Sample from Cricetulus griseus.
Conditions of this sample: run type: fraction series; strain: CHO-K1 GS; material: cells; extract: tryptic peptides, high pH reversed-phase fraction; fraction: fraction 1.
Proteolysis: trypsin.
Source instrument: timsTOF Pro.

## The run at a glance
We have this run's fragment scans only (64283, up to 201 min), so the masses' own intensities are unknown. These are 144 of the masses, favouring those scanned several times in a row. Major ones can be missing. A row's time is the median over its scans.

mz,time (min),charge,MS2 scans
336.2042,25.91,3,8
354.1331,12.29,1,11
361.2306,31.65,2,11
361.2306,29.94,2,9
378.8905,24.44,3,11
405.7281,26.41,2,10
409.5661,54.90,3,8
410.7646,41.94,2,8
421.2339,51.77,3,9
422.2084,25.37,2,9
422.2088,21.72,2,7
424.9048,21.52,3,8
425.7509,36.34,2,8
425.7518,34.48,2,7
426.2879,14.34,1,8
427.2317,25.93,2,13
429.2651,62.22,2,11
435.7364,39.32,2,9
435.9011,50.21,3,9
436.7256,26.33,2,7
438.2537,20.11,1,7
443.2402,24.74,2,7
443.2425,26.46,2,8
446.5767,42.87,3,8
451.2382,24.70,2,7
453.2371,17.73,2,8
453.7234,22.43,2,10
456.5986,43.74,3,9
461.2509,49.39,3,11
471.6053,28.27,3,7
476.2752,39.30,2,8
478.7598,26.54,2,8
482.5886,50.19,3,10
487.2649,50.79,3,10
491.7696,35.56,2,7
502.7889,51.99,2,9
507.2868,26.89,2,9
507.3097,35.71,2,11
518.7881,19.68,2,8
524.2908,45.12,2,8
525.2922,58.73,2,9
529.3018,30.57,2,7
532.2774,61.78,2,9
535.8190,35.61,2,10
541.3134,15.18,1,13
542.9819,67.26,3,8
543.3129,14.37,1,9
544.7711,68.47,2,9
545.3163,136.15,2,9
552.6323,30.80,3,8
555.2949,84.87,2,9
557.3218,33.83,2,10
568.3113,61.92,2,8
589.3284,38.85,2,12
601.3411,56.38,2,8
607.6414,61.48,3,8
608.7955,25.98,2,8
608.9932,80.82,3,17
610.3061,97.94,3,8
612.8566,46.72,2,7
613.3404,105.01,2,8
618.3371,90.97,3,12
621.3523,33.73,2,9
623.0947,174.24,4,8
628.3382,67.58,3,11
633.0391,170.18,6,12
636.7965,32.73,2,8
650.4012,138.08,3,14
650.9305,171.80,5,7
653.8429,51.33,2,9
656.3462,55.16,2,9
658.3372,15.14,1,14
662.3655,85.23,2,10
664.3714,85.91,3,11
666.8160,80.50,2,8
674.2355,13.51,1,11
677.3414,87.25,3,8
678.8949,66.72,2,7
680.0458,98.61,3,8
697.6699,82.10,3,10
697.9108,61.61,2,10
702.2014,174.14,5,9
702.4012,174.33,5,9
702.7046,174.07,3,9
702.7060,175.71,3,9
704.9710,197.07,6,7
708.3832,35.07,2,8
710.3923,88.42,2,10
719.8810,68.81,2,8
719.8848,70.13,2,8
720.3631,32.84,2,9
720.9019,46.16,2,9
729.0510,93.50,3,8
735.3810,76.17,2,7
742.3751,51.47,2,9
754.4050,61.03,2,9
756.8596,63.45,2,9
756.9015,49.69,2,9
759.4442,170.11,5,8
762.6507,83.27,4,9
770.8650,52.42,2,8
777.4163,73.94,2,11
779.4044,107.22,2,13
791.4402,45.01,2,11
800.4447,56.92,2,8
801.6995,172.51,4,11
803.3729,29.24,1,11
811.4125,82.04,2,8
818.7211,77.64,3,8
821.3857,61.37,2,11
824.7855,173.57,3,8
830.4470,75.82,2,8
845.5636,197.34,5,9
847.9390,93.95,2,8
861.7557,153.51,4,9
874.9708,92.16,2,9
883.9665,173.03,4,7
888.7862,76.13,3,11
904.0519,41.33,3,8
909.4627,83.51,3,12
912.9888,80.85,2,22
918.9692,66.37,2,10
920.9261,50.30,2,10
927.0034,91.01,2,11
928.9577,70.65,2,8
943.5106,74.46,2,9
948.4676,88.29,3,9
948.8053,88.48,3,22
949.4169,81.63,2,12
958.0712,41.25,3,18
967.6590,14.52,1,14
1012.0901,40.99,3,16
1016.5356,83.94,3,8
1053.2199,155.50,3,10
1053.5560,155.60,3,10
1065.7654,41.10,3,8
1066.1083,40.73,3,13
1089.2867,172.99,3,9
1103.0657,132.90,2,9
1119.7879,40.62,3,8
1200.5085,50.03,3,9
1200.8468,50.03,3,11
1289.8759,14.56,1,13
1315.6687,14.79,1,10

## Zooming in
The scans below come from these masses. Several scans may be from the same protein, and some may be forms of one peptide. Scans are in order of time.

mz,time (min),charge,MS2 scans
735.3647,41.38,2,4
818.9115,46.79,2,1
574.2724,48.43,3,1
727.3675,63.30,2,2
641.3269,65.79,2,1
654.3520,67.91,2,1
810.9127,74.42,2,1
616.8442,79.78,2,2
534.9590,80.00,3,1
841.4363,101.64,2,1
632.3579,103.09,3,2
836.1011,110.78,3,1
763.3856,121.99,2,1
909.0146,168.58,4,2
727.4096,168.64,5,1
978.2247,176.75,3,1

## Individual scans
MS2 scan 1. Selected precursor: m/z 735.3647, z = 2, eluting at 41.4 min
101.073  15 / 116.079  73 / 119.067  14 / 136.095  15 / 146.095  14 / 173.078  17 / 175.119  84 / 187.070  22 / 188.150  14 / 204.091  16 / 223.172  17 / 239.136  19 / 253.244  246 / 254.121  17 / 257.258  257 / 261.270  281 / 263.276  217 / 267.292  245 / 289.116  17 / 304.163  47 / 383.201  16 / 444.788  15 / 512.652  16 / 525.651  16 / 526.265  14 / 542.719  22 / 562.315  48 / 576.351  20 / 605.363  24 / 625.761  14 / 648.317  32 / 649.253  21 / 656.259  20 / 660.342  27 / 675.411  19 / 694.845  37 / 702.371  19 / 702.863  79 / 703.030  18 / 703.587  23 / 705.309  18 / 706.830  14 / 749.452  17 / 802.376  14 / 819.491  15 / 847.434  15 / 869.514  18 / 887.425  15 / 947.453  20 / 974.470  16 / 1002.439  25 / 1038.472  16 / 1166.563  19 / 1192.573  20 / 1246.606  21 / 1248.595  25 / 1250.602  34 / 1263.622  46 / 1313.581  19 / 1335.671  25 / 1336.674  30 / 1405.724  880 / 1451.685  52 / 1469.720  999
Ranking:
1) [+304.2071]-EQLM[+15.9949]SQEER: high
Identified fragments:
1469.720: prec
175.119: y1
562.315: b2
304.163: y2
675.411: b3
1166.563: b7

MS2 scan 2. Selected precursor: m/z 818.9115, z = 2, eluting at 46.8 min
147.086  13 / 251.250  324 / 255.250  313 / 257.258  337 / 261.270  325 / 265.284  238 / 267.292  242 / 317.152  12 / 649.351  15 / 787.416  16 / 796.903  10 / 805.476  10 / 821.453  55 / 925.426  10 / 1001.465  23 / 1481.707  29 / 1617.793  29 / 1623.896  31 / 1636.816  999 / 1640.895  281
Ranking:
1) [+304.2071]-TTEEC[+57.0215]C[+57.0215]TK[+304.2071]: high
Identified fragments:
1636.816: prec
1001.465: y5
925.426: b5

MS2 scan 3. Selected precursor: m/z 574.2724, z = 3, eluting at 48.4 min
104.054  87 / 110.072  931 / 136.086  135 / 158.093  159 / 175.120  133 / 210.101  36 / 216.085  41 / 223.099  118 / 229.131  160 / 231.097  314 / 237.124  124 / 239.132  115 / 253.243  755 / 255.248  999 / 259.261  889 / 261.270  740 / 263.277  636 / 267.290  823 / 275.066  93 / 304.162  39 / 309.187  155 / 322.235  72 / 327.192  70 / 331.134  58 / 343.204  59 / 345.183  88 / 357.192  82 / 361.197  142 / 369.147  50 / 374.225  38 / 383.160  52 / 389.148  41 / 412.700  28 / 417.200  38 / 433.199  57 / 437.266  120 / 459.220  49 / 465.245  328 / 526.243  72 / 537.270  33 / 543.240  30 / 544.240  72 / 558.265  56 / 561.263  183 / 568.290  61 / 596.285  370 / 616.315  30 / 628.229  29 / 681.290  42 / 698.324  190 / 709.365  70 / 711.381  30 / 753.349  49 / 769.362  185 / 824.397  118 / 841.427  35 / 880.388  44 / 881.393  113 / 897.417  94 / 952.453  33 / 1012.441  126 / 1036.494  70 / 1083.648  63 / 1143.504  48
Ranking:
1) [+304.2071]-C[+57.0215]MIDQAHQEER: very high
Identified fragments:
110.072: imm(H)
596.285: b2
465.245: b1
698.324: y5
769.362: y6
561.263: y4
158.093: y1-NH3
175.120: y1
1012.441: y8
824.397: b4
897.417: y7
104.054: imm(M)
544.240: y4-NH3
709.365: b3
568.290: a2
433.199: y3
880.388: y7-NH3
681.290: y5-NH3
304.162: y2
952.453: b5

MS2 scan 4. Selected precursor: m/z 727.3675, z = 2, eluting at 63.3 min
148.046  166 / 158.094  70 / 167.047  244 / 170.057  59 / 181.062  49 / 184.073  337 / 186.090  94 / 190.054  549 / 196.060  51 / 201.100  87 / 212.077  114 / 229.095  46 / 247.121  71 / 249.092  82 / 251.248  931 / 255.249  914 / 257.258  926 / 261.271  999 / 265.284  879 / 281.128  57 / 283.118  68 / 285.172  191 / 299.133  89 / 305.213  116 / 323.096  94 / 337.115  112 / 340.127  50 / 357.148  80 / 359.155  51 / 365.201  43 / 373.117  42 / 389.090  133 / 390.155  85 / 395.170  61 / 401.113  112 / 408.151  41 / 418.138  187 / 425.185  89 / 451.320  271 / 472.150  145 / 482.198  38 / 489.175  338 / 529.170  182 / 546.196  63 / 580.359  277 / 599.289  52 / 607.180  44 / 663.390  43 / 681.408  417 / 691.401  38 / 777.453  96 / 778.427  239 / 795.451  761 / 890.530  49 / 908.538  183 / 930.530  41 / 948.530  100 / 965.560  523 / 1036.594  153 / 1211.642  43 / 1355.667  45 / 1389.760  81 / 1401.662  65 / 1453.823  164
Ranking:
1) [+42.0106]-M[+15.9949]NNAGLNTEK[+304.2071]: very high
Identified fragments:
795.451: y4
190.054: b1
965.560: y6
681.408: y3
489.175: b4
580.359: y2
451.320: y1
778.427: y4-NH3
418.138: b3
908.538: y5
529.170: b5-NH3
1036.594: y7
472.150: b4-NH3
305.213: tag ion
401.113: b3-NH3
948.530: y6-NH3
357.148: int NNAG
546.196: b5
890.530: y5-H2O
482.198: b5-CH4SO

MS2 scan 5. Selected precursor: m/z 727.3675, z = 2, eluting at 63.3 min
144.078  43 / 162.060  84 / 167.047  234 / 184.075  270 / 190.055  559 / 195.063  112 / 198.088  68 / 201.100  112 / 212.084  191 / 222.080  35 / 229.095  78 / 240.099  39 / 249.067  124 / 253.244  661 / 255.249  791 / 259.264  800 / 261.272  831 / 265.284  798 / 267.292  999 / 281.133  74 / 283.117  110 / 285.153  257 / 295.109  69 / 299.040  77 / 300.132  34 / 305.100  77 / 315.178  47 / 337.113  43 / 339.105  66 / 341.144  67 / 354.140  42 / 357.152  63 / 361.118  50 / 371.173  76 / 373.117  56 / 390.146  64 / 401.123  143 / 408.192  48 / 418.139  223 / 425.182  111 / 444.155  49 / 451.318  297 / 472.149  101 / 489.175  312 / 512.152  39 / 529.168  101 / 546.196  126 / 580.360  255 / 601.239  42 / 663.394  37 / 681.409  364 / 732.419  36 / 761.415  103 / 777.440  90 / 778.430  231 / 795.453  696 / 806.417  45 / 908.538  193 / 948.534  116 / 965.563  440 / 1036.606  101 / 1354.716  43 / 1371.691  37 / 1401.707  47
Same precursor as scan 4 and at about the same time. Recurring here: scan 4's b5, y1, y2, y3, y4, y5, y6 and y7.
Ranking:
1) [+42.0106]-M[+15.9949]NNAGLNTEK[+304.2071]: very high
Identified fragments:
795.453: y4
190.055: b1
965.563: y6
681.409: y3
489.175: b4
451.318: y1
285.153: int GLN
580.360: y2
778.430: y4-NH3
418.139: b3
908.538: y5
546.196: b5
948.534: y6-NH3
472.149: b4-NH3
1036.606: y7
529.168: b5-NH3
777.440: y4-H2O
162.060: a1
390.146: a3
357.152: int NNAG
354.140: b3-CH4SO
240.099: b2-CH4SO
663.394: y3-H2O
300.132: int NNA

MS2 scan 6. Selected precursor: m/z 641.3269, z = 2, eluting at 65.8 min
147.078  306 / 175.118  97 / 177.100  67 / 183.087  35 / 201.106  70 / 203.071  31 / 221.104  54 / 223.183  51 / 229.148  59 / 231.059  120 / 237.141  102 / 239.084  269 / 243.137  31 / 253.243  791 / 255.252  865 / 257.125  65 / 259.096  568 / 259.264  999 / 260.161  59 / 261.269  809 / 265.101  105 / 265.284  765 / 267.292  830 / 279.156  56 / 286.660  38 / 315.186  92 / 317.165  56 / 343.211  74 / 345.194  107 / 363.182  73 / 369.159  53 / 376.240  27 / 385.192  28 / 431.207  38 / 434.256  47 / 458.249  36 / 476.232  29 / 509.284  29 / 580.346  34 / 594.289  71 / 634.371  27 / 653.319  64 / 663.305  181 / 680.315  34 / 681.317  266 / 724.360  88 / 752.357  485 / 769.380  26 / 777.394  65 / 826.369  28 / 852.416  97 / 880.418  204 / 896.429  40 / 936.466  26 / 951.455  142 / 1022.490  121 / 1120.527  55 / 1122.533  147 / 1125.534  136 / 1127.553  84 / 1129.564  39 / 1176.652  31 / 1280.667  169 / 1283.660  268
Ranking:
1) [+304.2071]-EC[+57.0215]SAQAALQ: very high
Identified fragments:
752.357: b4
147.078: y1
681.317: b3
880.418: b5
663.305: b3-H2O
951.455: b6
1022.490: b7
724.360: a4
594.289: b2
653.319: a3
260.161: y2
434.256: b1
243.137: y2-NH3

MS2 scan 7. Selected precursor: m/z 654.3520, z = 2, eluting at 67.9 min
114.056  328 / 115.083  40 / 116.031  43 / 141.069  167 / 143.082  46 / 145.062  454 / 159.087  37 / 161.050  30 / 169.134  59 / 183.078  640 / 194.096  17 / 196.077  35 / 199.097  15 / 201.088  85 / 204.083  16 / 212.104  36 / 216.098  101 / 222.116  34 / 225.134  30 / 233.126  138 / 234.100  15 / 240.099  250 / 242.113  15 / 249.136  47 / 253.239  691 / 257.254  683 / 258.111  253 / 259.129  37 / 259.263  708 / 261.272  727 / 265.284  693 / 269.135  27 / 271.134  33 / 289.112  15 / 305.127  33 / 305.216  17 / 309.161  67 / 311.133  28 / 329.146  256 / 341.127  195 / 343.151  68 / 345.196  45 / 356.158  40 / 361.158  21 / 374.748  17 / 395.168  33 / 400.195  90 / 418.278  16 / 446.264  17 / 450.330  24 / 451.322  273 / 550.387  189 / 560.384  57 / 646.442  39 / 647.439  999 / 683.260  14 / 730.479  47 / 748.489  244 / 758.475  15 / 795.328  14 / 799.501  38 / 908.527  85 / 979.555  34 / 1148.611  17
Ranking:
1) [+42.0106]-ASGAAC[+57.0215]TPVK[+304.2071]: very high
Identified fragments:
647.439: y3
183.078: b2-H2O
114.056: b1
451.322: y1
329.146: b4
258.111: b3
240.099: b3-H2O
748.489: y4
550.387: y2
216.098: int SGA
201.088: b2
908.527: y5
730.479: y4-H2O
979.555: y6
311.133: b4-H2O
305.216: tag ion

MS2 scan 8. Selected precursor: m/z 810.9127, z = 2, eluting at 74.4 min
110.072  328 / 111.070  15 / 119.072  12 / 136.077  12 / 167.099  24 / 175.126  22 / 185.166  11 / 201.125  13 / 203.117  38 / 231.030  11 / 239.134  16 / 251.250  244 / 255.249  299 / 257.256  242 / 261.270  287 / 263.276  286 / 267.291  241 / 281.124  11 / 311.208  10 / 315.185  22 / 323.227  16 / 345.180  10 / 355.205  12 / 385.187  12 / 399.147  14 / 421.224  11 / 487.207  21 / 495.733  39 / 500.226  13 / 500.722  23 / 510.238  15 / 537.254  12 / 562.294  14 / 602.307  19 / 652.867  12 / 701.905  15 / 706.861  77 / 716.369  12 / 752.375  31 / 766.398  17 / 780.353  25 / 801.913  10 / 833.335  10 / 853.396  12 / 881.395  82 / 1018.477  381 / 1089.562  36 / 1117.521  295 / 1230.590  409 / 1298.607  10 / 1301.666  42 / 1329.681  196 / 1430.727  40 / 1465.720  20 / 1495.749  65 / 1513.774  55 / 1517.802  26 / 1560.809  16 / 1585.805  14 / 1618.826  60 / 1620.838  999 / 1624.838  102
Ranking:
1) [+304.2071]-EEGC[+57.0215]THVLVTTA: very high
Identified fragments:
1230.590: b8
1018.477: b6
110.072: imm(H)
1117.521: b7
1329.681: b9
881.395: b5
706.861: b10-H2O 2+
1513.774: b11-H2O
1430.727: b10
780.353: b4
500.722: b6-H2O 2+
602.307: b3-H2O
766.398: b11 2+
399.147: int C[+57.0215]TH
801.913: prec-H2O 2+

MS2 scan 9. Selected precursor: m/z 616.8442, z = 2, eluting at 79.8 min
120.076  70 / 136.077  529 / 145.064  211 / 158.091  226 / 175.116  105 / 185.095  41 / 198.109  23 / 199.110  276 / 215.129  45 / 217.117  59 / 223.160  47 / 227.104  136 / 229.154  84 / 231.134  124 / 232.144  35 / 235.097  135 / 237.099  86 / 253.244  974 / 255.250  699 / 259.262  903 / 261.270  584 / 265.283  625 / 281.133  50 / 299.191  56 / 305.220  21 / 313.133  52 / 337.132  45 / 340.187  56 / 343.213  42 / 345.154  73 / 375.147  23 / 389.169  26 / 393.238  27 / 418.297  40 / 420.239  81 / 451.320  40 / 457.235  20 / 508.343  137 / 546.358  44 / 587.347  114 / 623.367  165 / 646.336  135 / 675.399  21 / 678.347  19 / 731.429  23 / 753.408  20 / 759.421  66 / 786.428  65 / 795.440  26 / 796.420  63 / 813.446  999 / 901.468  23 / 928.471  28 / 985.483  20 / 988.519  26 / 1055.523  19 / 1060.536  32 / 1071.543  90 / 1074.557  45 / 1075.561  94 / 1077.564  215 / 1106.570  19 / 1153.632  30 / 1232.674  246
Ranking:
1) [+304.2071]-DPEILEGR: high
Identified fragments:
813.446: y7
1232.674: prec
158.091: y1-NH3
646.336: b3
587.347: y5
175.116: y1
420.239: b1
759.421: b4
796.420: y7-NH3
232.144: y2
795.440: y7-H2O
731.429: a4
457.235: y4-NH3

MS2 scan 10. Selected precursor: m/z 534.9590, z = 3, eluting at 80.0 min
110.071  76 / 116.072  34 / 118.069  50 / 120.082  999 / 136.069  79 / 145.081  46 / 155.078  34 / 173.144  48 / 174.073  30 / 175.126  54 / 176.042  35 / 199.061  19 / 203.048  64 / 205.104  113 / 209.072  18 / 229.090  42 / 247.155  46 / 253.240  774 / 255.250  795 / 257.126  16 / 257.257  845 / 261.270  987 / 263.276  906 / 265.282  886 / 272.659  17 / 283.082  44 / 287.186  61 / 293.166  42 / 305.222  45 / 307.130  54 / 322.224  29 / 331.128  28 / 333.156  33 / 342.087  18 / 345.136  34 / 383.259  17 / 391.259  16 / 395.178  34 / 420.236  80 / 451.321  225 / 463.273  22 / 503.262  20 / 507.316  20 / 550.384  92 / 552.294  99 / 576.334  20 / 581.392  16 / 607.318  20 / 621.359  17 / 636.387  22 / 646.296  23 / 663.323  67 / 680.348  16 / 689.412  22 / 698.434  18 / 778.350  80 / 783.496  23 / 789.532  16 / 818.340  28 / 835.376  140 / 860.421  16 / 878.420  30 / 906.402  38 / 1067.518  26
Ranking:
1) [+304.2071]-DDQDGAFVK[+304.2071]: very high
Identified fragments:
120.082: imm(F)
451.321: y1
835.376: b5
550.384: y2
778.350: b4
420.236: b1
663.323: b3
906.402: b6
818.340: b5-NH3
646.296: b3-NH3

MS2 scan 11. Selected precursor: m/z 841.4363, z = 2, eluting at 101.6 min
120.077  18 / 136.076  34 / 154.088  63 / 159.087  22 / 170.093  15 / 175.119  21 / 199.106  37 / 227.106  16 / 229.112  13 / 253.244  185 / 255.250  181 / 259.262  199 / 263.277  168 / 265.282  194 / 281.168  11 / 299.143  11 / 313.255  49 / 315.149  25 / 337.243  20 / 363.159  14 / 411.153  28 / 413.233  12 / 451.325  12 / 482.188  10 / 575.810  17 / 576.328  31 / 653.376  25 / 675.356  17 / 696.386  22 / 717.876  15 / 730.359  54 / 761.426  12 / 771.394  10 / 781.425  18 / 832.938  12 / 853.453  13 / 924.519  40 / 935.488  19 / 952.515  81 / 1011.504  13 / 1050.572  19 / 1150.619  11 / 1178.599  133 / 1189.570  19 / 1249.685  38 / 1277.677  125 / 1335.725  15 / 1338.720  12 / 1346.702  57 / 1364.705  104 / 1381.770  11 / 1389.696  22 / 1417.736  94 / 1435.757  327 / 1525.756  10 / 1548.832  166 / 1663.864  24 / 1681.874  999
Ranking:
1) [+304.2071]-RDNYVPEVSALD: very high
Identified fragments:
1681.874: prec
1435.757: b10
1548.832: b11
1178.599: b7
1277.677: b8
1364.705: b9
1417.736: b10-H2O
952.515: b5
1346.702: b9-H2O
730.359: y7
924.519: a5
1249.685: a8
136.076: imm(Y)
935.488: b5-NH3
853.453: b4
1150.619: a7

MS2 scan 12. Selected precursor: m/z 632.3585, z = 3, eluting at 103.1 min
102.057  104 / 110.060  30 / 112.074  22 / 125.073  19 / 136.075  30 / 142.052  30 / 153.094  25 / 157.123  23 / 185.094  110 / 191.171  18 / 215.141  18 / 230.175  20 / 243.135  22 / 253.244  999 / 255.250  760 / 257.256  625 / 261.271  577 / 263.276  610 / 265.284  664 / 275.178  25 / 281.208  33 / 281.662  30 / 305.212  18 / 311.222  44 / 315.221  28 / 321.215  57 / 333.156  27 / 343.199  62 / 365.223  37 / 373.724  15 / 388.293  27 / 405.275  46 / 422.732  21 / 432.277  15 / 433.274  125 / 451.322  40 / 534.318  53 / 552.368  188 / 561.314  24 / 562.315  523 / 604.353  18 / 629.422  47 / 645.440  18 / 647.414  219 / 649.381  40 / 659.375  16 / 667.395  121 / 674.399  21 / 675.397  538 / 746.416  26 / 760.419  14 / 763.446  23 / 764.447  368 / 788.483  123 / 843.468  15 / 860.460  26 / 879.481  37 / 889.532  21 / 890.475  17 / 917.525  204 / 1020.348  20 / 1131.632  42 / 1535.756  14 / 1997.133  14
Ranking:
1) [+304.2071]-QEIIEVDPDTK[+304.2071]: very high
Identified fragments:
675.397: b3
562.315: b2
764.447: y4
917.525: b5
552.368: y2
433.274: b1
788.483: b4
667.395: y3
534.318: a2
405.275: a1
1131.632: b7
649.381: y3-H2O
451.322: y1
879.481: y5
889.532: a5
305.212: tag ion
373.724: y4-H2O 2+

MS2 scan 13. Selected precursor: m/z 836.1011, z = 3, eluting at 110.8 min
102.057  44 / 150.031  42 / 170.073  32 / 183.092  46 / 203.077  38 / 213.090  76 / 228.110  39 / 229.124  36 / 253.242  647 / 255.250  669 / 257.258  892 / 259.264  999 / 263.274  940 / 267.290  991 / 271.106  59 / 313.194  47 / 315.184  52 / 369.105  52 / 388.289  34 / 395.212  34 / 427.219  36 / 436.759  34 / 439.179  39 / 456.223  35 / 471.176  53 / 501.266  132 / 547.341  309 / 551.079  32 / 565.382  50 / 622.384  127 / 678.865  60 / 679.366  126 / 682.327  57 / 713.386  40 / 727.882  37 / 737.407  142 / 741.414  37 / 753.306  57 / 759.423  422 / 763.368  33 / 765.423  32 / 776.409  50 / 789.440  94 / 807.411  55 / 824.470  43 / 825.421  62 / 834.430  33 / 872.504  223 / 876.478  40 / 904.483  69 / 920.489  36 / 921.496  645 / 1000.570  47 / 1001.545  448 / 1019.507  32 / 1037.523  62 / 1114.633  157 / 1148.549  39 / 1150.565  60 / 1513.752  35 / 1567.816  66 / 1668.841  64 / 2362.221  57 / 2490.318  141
Ranking:
1) [+304.2071]-LEPDLELNQNDPSDGK[+304.2071]N: very high
Identified fragments:
921.496: y6
1001.545: b6
759.423: b4
547.341: b2
872.504: b5
1114.633: b7
737.407: y4
622.384: y3
789.440: int PSDGK[+304.2071]
1150.565: y8
807.411: y5-NH3
741.414: b4-H2O

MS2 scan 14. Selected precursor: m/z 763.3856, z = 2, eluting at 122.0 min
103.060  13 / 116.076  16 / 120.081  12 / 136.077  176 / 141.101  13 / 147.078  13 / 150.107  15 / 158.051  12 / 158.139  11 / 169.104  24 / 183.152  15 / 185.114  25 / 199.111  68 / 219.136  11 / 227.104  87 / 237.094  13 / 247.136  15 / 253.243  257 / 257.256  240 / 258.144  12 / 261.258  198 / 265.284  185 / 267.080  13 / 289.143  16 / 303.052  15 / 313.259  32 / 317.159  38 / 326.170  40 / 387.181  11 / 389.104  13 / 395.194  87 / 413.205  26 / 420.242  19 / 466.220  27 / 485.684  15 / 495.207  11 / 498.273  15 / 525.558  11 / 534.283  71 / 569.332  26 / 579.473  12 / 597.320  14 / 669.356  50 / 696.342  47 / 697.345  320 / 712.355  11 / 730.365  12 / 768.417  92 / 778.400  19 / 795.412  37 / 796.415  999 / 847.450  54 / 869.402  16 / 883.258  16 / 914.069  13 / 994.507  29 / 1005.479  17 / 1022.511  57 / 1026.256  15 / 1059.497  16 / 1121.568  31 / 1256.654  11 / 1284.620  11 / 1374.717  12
Compared with scan 11, the neutral mass is about 156.10 Da lighter. Recurring here: scan 11's y7. Moved by the same mass: that scan's b4 to 697.345 (b3 here), b5 to 796.415 (b4 here), b7 to 1022.511 (b6 here), b8 to 1121.568 (b7 here).
Ranking:
1) [+304.2071]-DNYVPEVSALD: very high
Identified fragments:
796.415: b4
697.345: b3
136.077: imm(Y)
768.417: a4
227.104: int PE
534.283: b2
1022.511: b6
669.356: a3
326.170: int VPE
1121.568: b7
413.205: int PEVS
778.400: b4-H2O
420.242: b1
1005.479: b6-NH3
597.320: int PEVSAL
1374.717: b10-H2O
258.144: int VSA
730.365: y7
387.181: y4-H2O
712.355: y7-H2O

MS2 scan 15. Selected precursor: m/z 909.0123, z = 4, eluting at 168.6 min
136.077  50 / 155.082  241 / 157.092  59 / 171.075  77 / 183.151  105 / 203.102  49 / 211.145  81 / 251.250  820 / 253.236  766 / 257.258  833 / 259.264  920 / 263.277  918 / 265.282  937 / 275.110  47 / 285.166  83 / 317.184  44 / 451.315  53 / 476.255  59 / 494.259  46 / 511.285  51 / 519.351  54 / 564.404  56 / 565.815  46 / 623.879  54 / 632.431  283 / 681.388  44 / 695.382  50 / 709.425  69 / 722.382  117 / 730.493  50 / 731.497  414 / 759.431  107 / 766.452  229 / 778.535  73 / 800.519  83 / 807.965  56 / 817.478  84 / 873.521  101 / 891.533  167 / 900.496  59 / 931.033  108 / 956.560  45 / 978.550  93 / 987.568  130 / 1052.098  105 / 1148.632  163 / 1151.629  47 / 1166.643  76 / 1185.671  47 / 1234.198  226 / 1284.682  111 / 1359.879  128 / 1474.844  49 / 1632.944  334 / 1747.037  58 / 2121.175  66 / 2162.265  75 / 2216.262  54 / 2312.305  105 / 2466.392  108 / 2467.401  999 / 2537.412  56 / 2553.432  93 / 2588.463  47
Ranking:
1) [+304.2071]-LTLVC[+57.0215]STSPGPLELDLTGDLESFK[+304.2071]K[+304.2071]: very high
Identified fragments:
2467.401: y17
731.497: b4
1632.944: y9
632.431: b3
766.452: y8 2+
1234.198: y17 2+
891.533: b5
1148.632: b8-H2O
987.568: y12 2+
931.033: y11 2+
1052.098: y13 2+
873.521: y10 2+
978.550: b6
1166.643: b8
807.965: y9-H2O 2+
2537.412: y18-NH3
2216.262: y14
519.351: b2
623.879: y5 2+
451.315: y1
1185.671: y16 2+
494.259: int PGPLE

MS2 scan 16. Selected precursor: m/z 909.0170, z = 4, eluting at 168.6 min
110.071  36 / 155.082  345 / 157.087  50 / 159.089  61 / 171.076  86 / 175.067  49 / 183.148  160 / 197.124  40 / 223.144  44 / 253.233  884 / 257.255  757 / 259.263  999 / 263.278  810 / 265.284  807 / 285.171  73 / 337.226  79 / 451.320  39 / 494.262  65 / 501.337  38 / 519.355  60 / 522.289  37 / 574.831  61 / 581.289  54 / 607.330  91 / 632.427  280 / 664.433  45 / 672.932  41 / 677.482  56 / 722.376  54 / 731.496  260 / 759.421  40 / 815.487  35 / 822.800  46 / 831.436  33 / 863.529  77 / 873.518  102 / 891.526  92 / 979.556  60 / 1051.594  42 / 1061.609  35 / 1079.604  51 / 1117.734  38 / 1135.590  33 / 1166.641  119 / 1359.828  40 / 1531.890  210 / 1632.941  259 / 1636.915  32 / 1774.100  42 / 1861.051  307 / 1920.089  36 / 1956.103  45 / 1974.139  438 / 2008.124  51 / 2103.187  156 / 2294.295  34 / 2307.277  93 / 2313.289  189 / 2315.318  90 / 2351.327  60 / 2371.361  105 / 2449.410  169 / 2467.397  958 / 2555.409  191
The same precursor as scan 15 and at about the same time. Shared peaks include scan 15's b3, b4, b5, b8, y1, y9, y10 2+ and y17.
Ranking:
1) [+304.2071]-LTLVC[+57.0215]STSPGPLELDLTGDLESFK[+304.2071]K[+304.2071]: very high
Identified fragments:
2467.397: y17
1974.139: y12
1861.051: y11
632.427: b3
731.496: b4
1632.941: y9
1531.890: y8
2313.289: y15
2449.410: y17-H2O
2103.187: y13
1166.641: b8
873.518: y10 2+
891.526: b5
863.529: a5
494.262: int PGPLE
1079.604: b7
1956.103: y12-H2O
1359.828: y6
451.320: y1
501.337: b2-H2O
1117.734: y4
1061.609: b7-H2O

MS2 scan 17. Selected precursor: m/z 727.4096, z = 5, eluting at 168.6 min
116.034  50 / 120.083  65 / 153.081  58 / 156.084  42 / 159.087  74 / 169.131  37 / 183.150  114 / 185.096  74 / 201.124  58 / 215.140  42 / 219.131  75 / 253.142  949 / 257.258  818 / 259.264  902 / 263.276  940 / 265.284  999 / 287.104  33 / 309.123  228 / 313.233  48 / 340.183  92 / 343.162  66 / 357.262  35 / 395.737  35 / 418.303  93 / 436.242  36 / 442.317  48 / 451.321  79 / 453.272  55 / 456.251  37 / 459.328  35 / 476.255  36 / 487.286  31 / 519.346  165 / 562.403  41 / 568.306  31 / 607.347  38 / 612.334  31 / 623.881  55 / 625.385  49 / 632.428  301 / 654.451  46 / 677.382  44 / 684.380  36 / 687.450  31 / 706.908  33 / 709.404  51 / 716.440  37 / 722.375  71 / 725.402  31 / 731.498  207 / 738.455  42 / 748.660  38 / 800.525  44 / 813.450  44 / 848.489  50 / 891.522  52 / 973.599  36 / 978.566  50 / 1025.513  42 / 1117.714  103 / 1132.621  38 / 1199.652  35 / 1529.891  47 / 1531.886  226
The same neutral mass as scan 15, at another charge and at about the same time. Recurring here: scan 15's b2, b3, b4, b5, b6, y1 and y5 2+.
Ranking:
1) [+304.2071]-LTLVC[+57.0215]STSPGPLELDLTGDLESFK[+304.2071]K[+304.2071]: high
Identified fragments:
632.428: b3
1531.886: y8
731.498: b4
519.346: b2
1117.714: y4
418.303: b1
451.321: y1
120.083: imm(F)
623.881: y5 2+
891.522: b5
978.566: b6
442.317: y2 2+

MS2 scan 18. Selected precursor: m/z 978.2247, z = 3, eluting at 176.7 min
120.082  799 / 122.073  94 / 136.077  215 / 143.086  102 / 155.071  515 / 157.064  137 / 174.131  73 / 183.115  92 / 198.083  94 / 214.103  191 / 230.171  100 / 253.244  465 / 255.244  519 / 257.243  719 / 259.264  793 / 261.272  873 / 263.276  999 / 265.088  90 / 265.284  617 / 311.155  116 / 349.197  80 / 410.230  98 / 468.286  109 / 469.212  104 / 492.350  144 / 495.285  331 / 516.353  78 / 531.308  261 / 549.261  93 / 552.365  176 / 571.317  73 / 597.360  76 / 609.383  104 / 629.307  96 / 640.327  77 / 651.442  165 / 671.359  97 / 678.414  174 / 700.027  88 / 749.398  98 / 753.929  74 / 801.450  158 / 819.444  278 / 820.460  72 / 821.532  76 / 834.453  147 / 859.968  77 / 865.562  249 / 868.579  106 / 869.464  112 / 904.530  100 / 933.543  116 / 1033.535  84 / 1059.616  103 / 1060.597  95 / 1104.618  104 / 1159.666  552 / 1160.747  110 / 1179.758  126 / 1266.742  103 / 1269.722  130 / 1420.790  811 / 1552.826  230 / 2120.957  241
Ranking:
1) [+304.2071]-NGETLLGAVNFFVSSINTLVTK[+304.2071]: high
Identified fragments:
1420.790: b11
120.082: imm(F)
1159.666: b9
819.444: b5
865.562: y5
552.365: y2
651.442: y3
801.450: b5-H2O
1266.742: y9
1060.597: b8

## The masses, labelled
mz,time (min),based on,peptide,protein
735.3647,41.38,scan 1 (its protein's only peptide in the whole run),[+304.2071]-EQLM[+15.9949]SQEER,Gnl1 (rests on one peptide)
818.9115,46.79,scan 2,[+304.2071]-TTEEC[+57.0215]C[+57.0215]TK[+304.2071],Nuf2
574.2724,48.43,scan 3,[+304.2071]-C[+57.0215]MIDQAHQEER,Eif3k
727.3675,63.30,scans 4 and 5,[+42.0106]-M[+15.9949]NNAGLNTEK[+304.2071],Bleomycin hydrolase (A0A8C2LWQ4)
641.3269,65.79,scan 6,[+304.2071]-EC[+57.0215]SAQAALQ,Nuf2
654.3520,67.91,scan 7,[+42.0106]-ASGAAC[+57.0215]TPVK[+304.2071],MTAP
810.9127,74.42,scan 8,[+304.2071]-EEGC[+57.0215]THVLVTTA,MTAP
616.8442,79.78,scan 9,[+304.2071]-DPEILEGR,MTAP
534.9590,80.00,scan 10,[+304.2071]-DDQDGAFVK[+304.2071],Bleomycin hydrolase (A0A8C2LWQ4)
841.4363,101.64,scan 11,[+304.2071]-RDNYVPEVSALD,RPS17
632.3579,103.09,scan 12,[+304.2071]-QEIIEVDPDTK[+304.2071],RPS17
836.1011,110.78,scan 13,[+304.2071]-LEPDLELNQNDPSDGK[+304.2071]N,THUMP domain-containing protein 1 (A0A061IDD6)
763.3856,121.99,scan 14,[+304.2071]-DNYVPEVSALD,RPS17
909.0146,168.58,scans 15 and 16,[+304.2071]-LTLVC[+57.0215]STSPGPLELDLTGDLESFK[+304.2071]K[+304.2071],Arhgdia
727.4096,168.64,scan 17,[+304.2071]-LTLVC[+57.0215]STSPGPLELDLTGDLESFK[+304.2071]K[+304.2071],Arhgdia
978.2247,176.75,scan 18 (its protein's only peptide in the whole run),[+304.2071]-NGETLLGAVNFFVSSINTLVTK[+304.2071],Arfip2 (rests on one peptide)

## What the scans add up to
- Scans 2 and 6: 2 peptides of Kinetochore protein NUF2 (Nuf2, G3HQJ6). These scans cover residues 440-447 and 462-470 of its 470 residues.
- Scans 4, 5 and 10: 2 peptides of Bleomycin hydrolase (A0A8C2LWQ4). These scans cover residues 1-10 and 383-391 of its 458 residues.
- Scans 7, 8 and 9: 3 peptides of S-methyl-5'-thioadenosine phosphorylase (MTAP, G3I0I7). These scans cover residues 2-11, 22-29 and 70-81 of its 324 residues.
- Scans 11, 12 and 14: 3 peptides of Small ribosomal subunit protein eS17 (RPS17, P63274). These scans cover residues 81-103 of its 135 residues.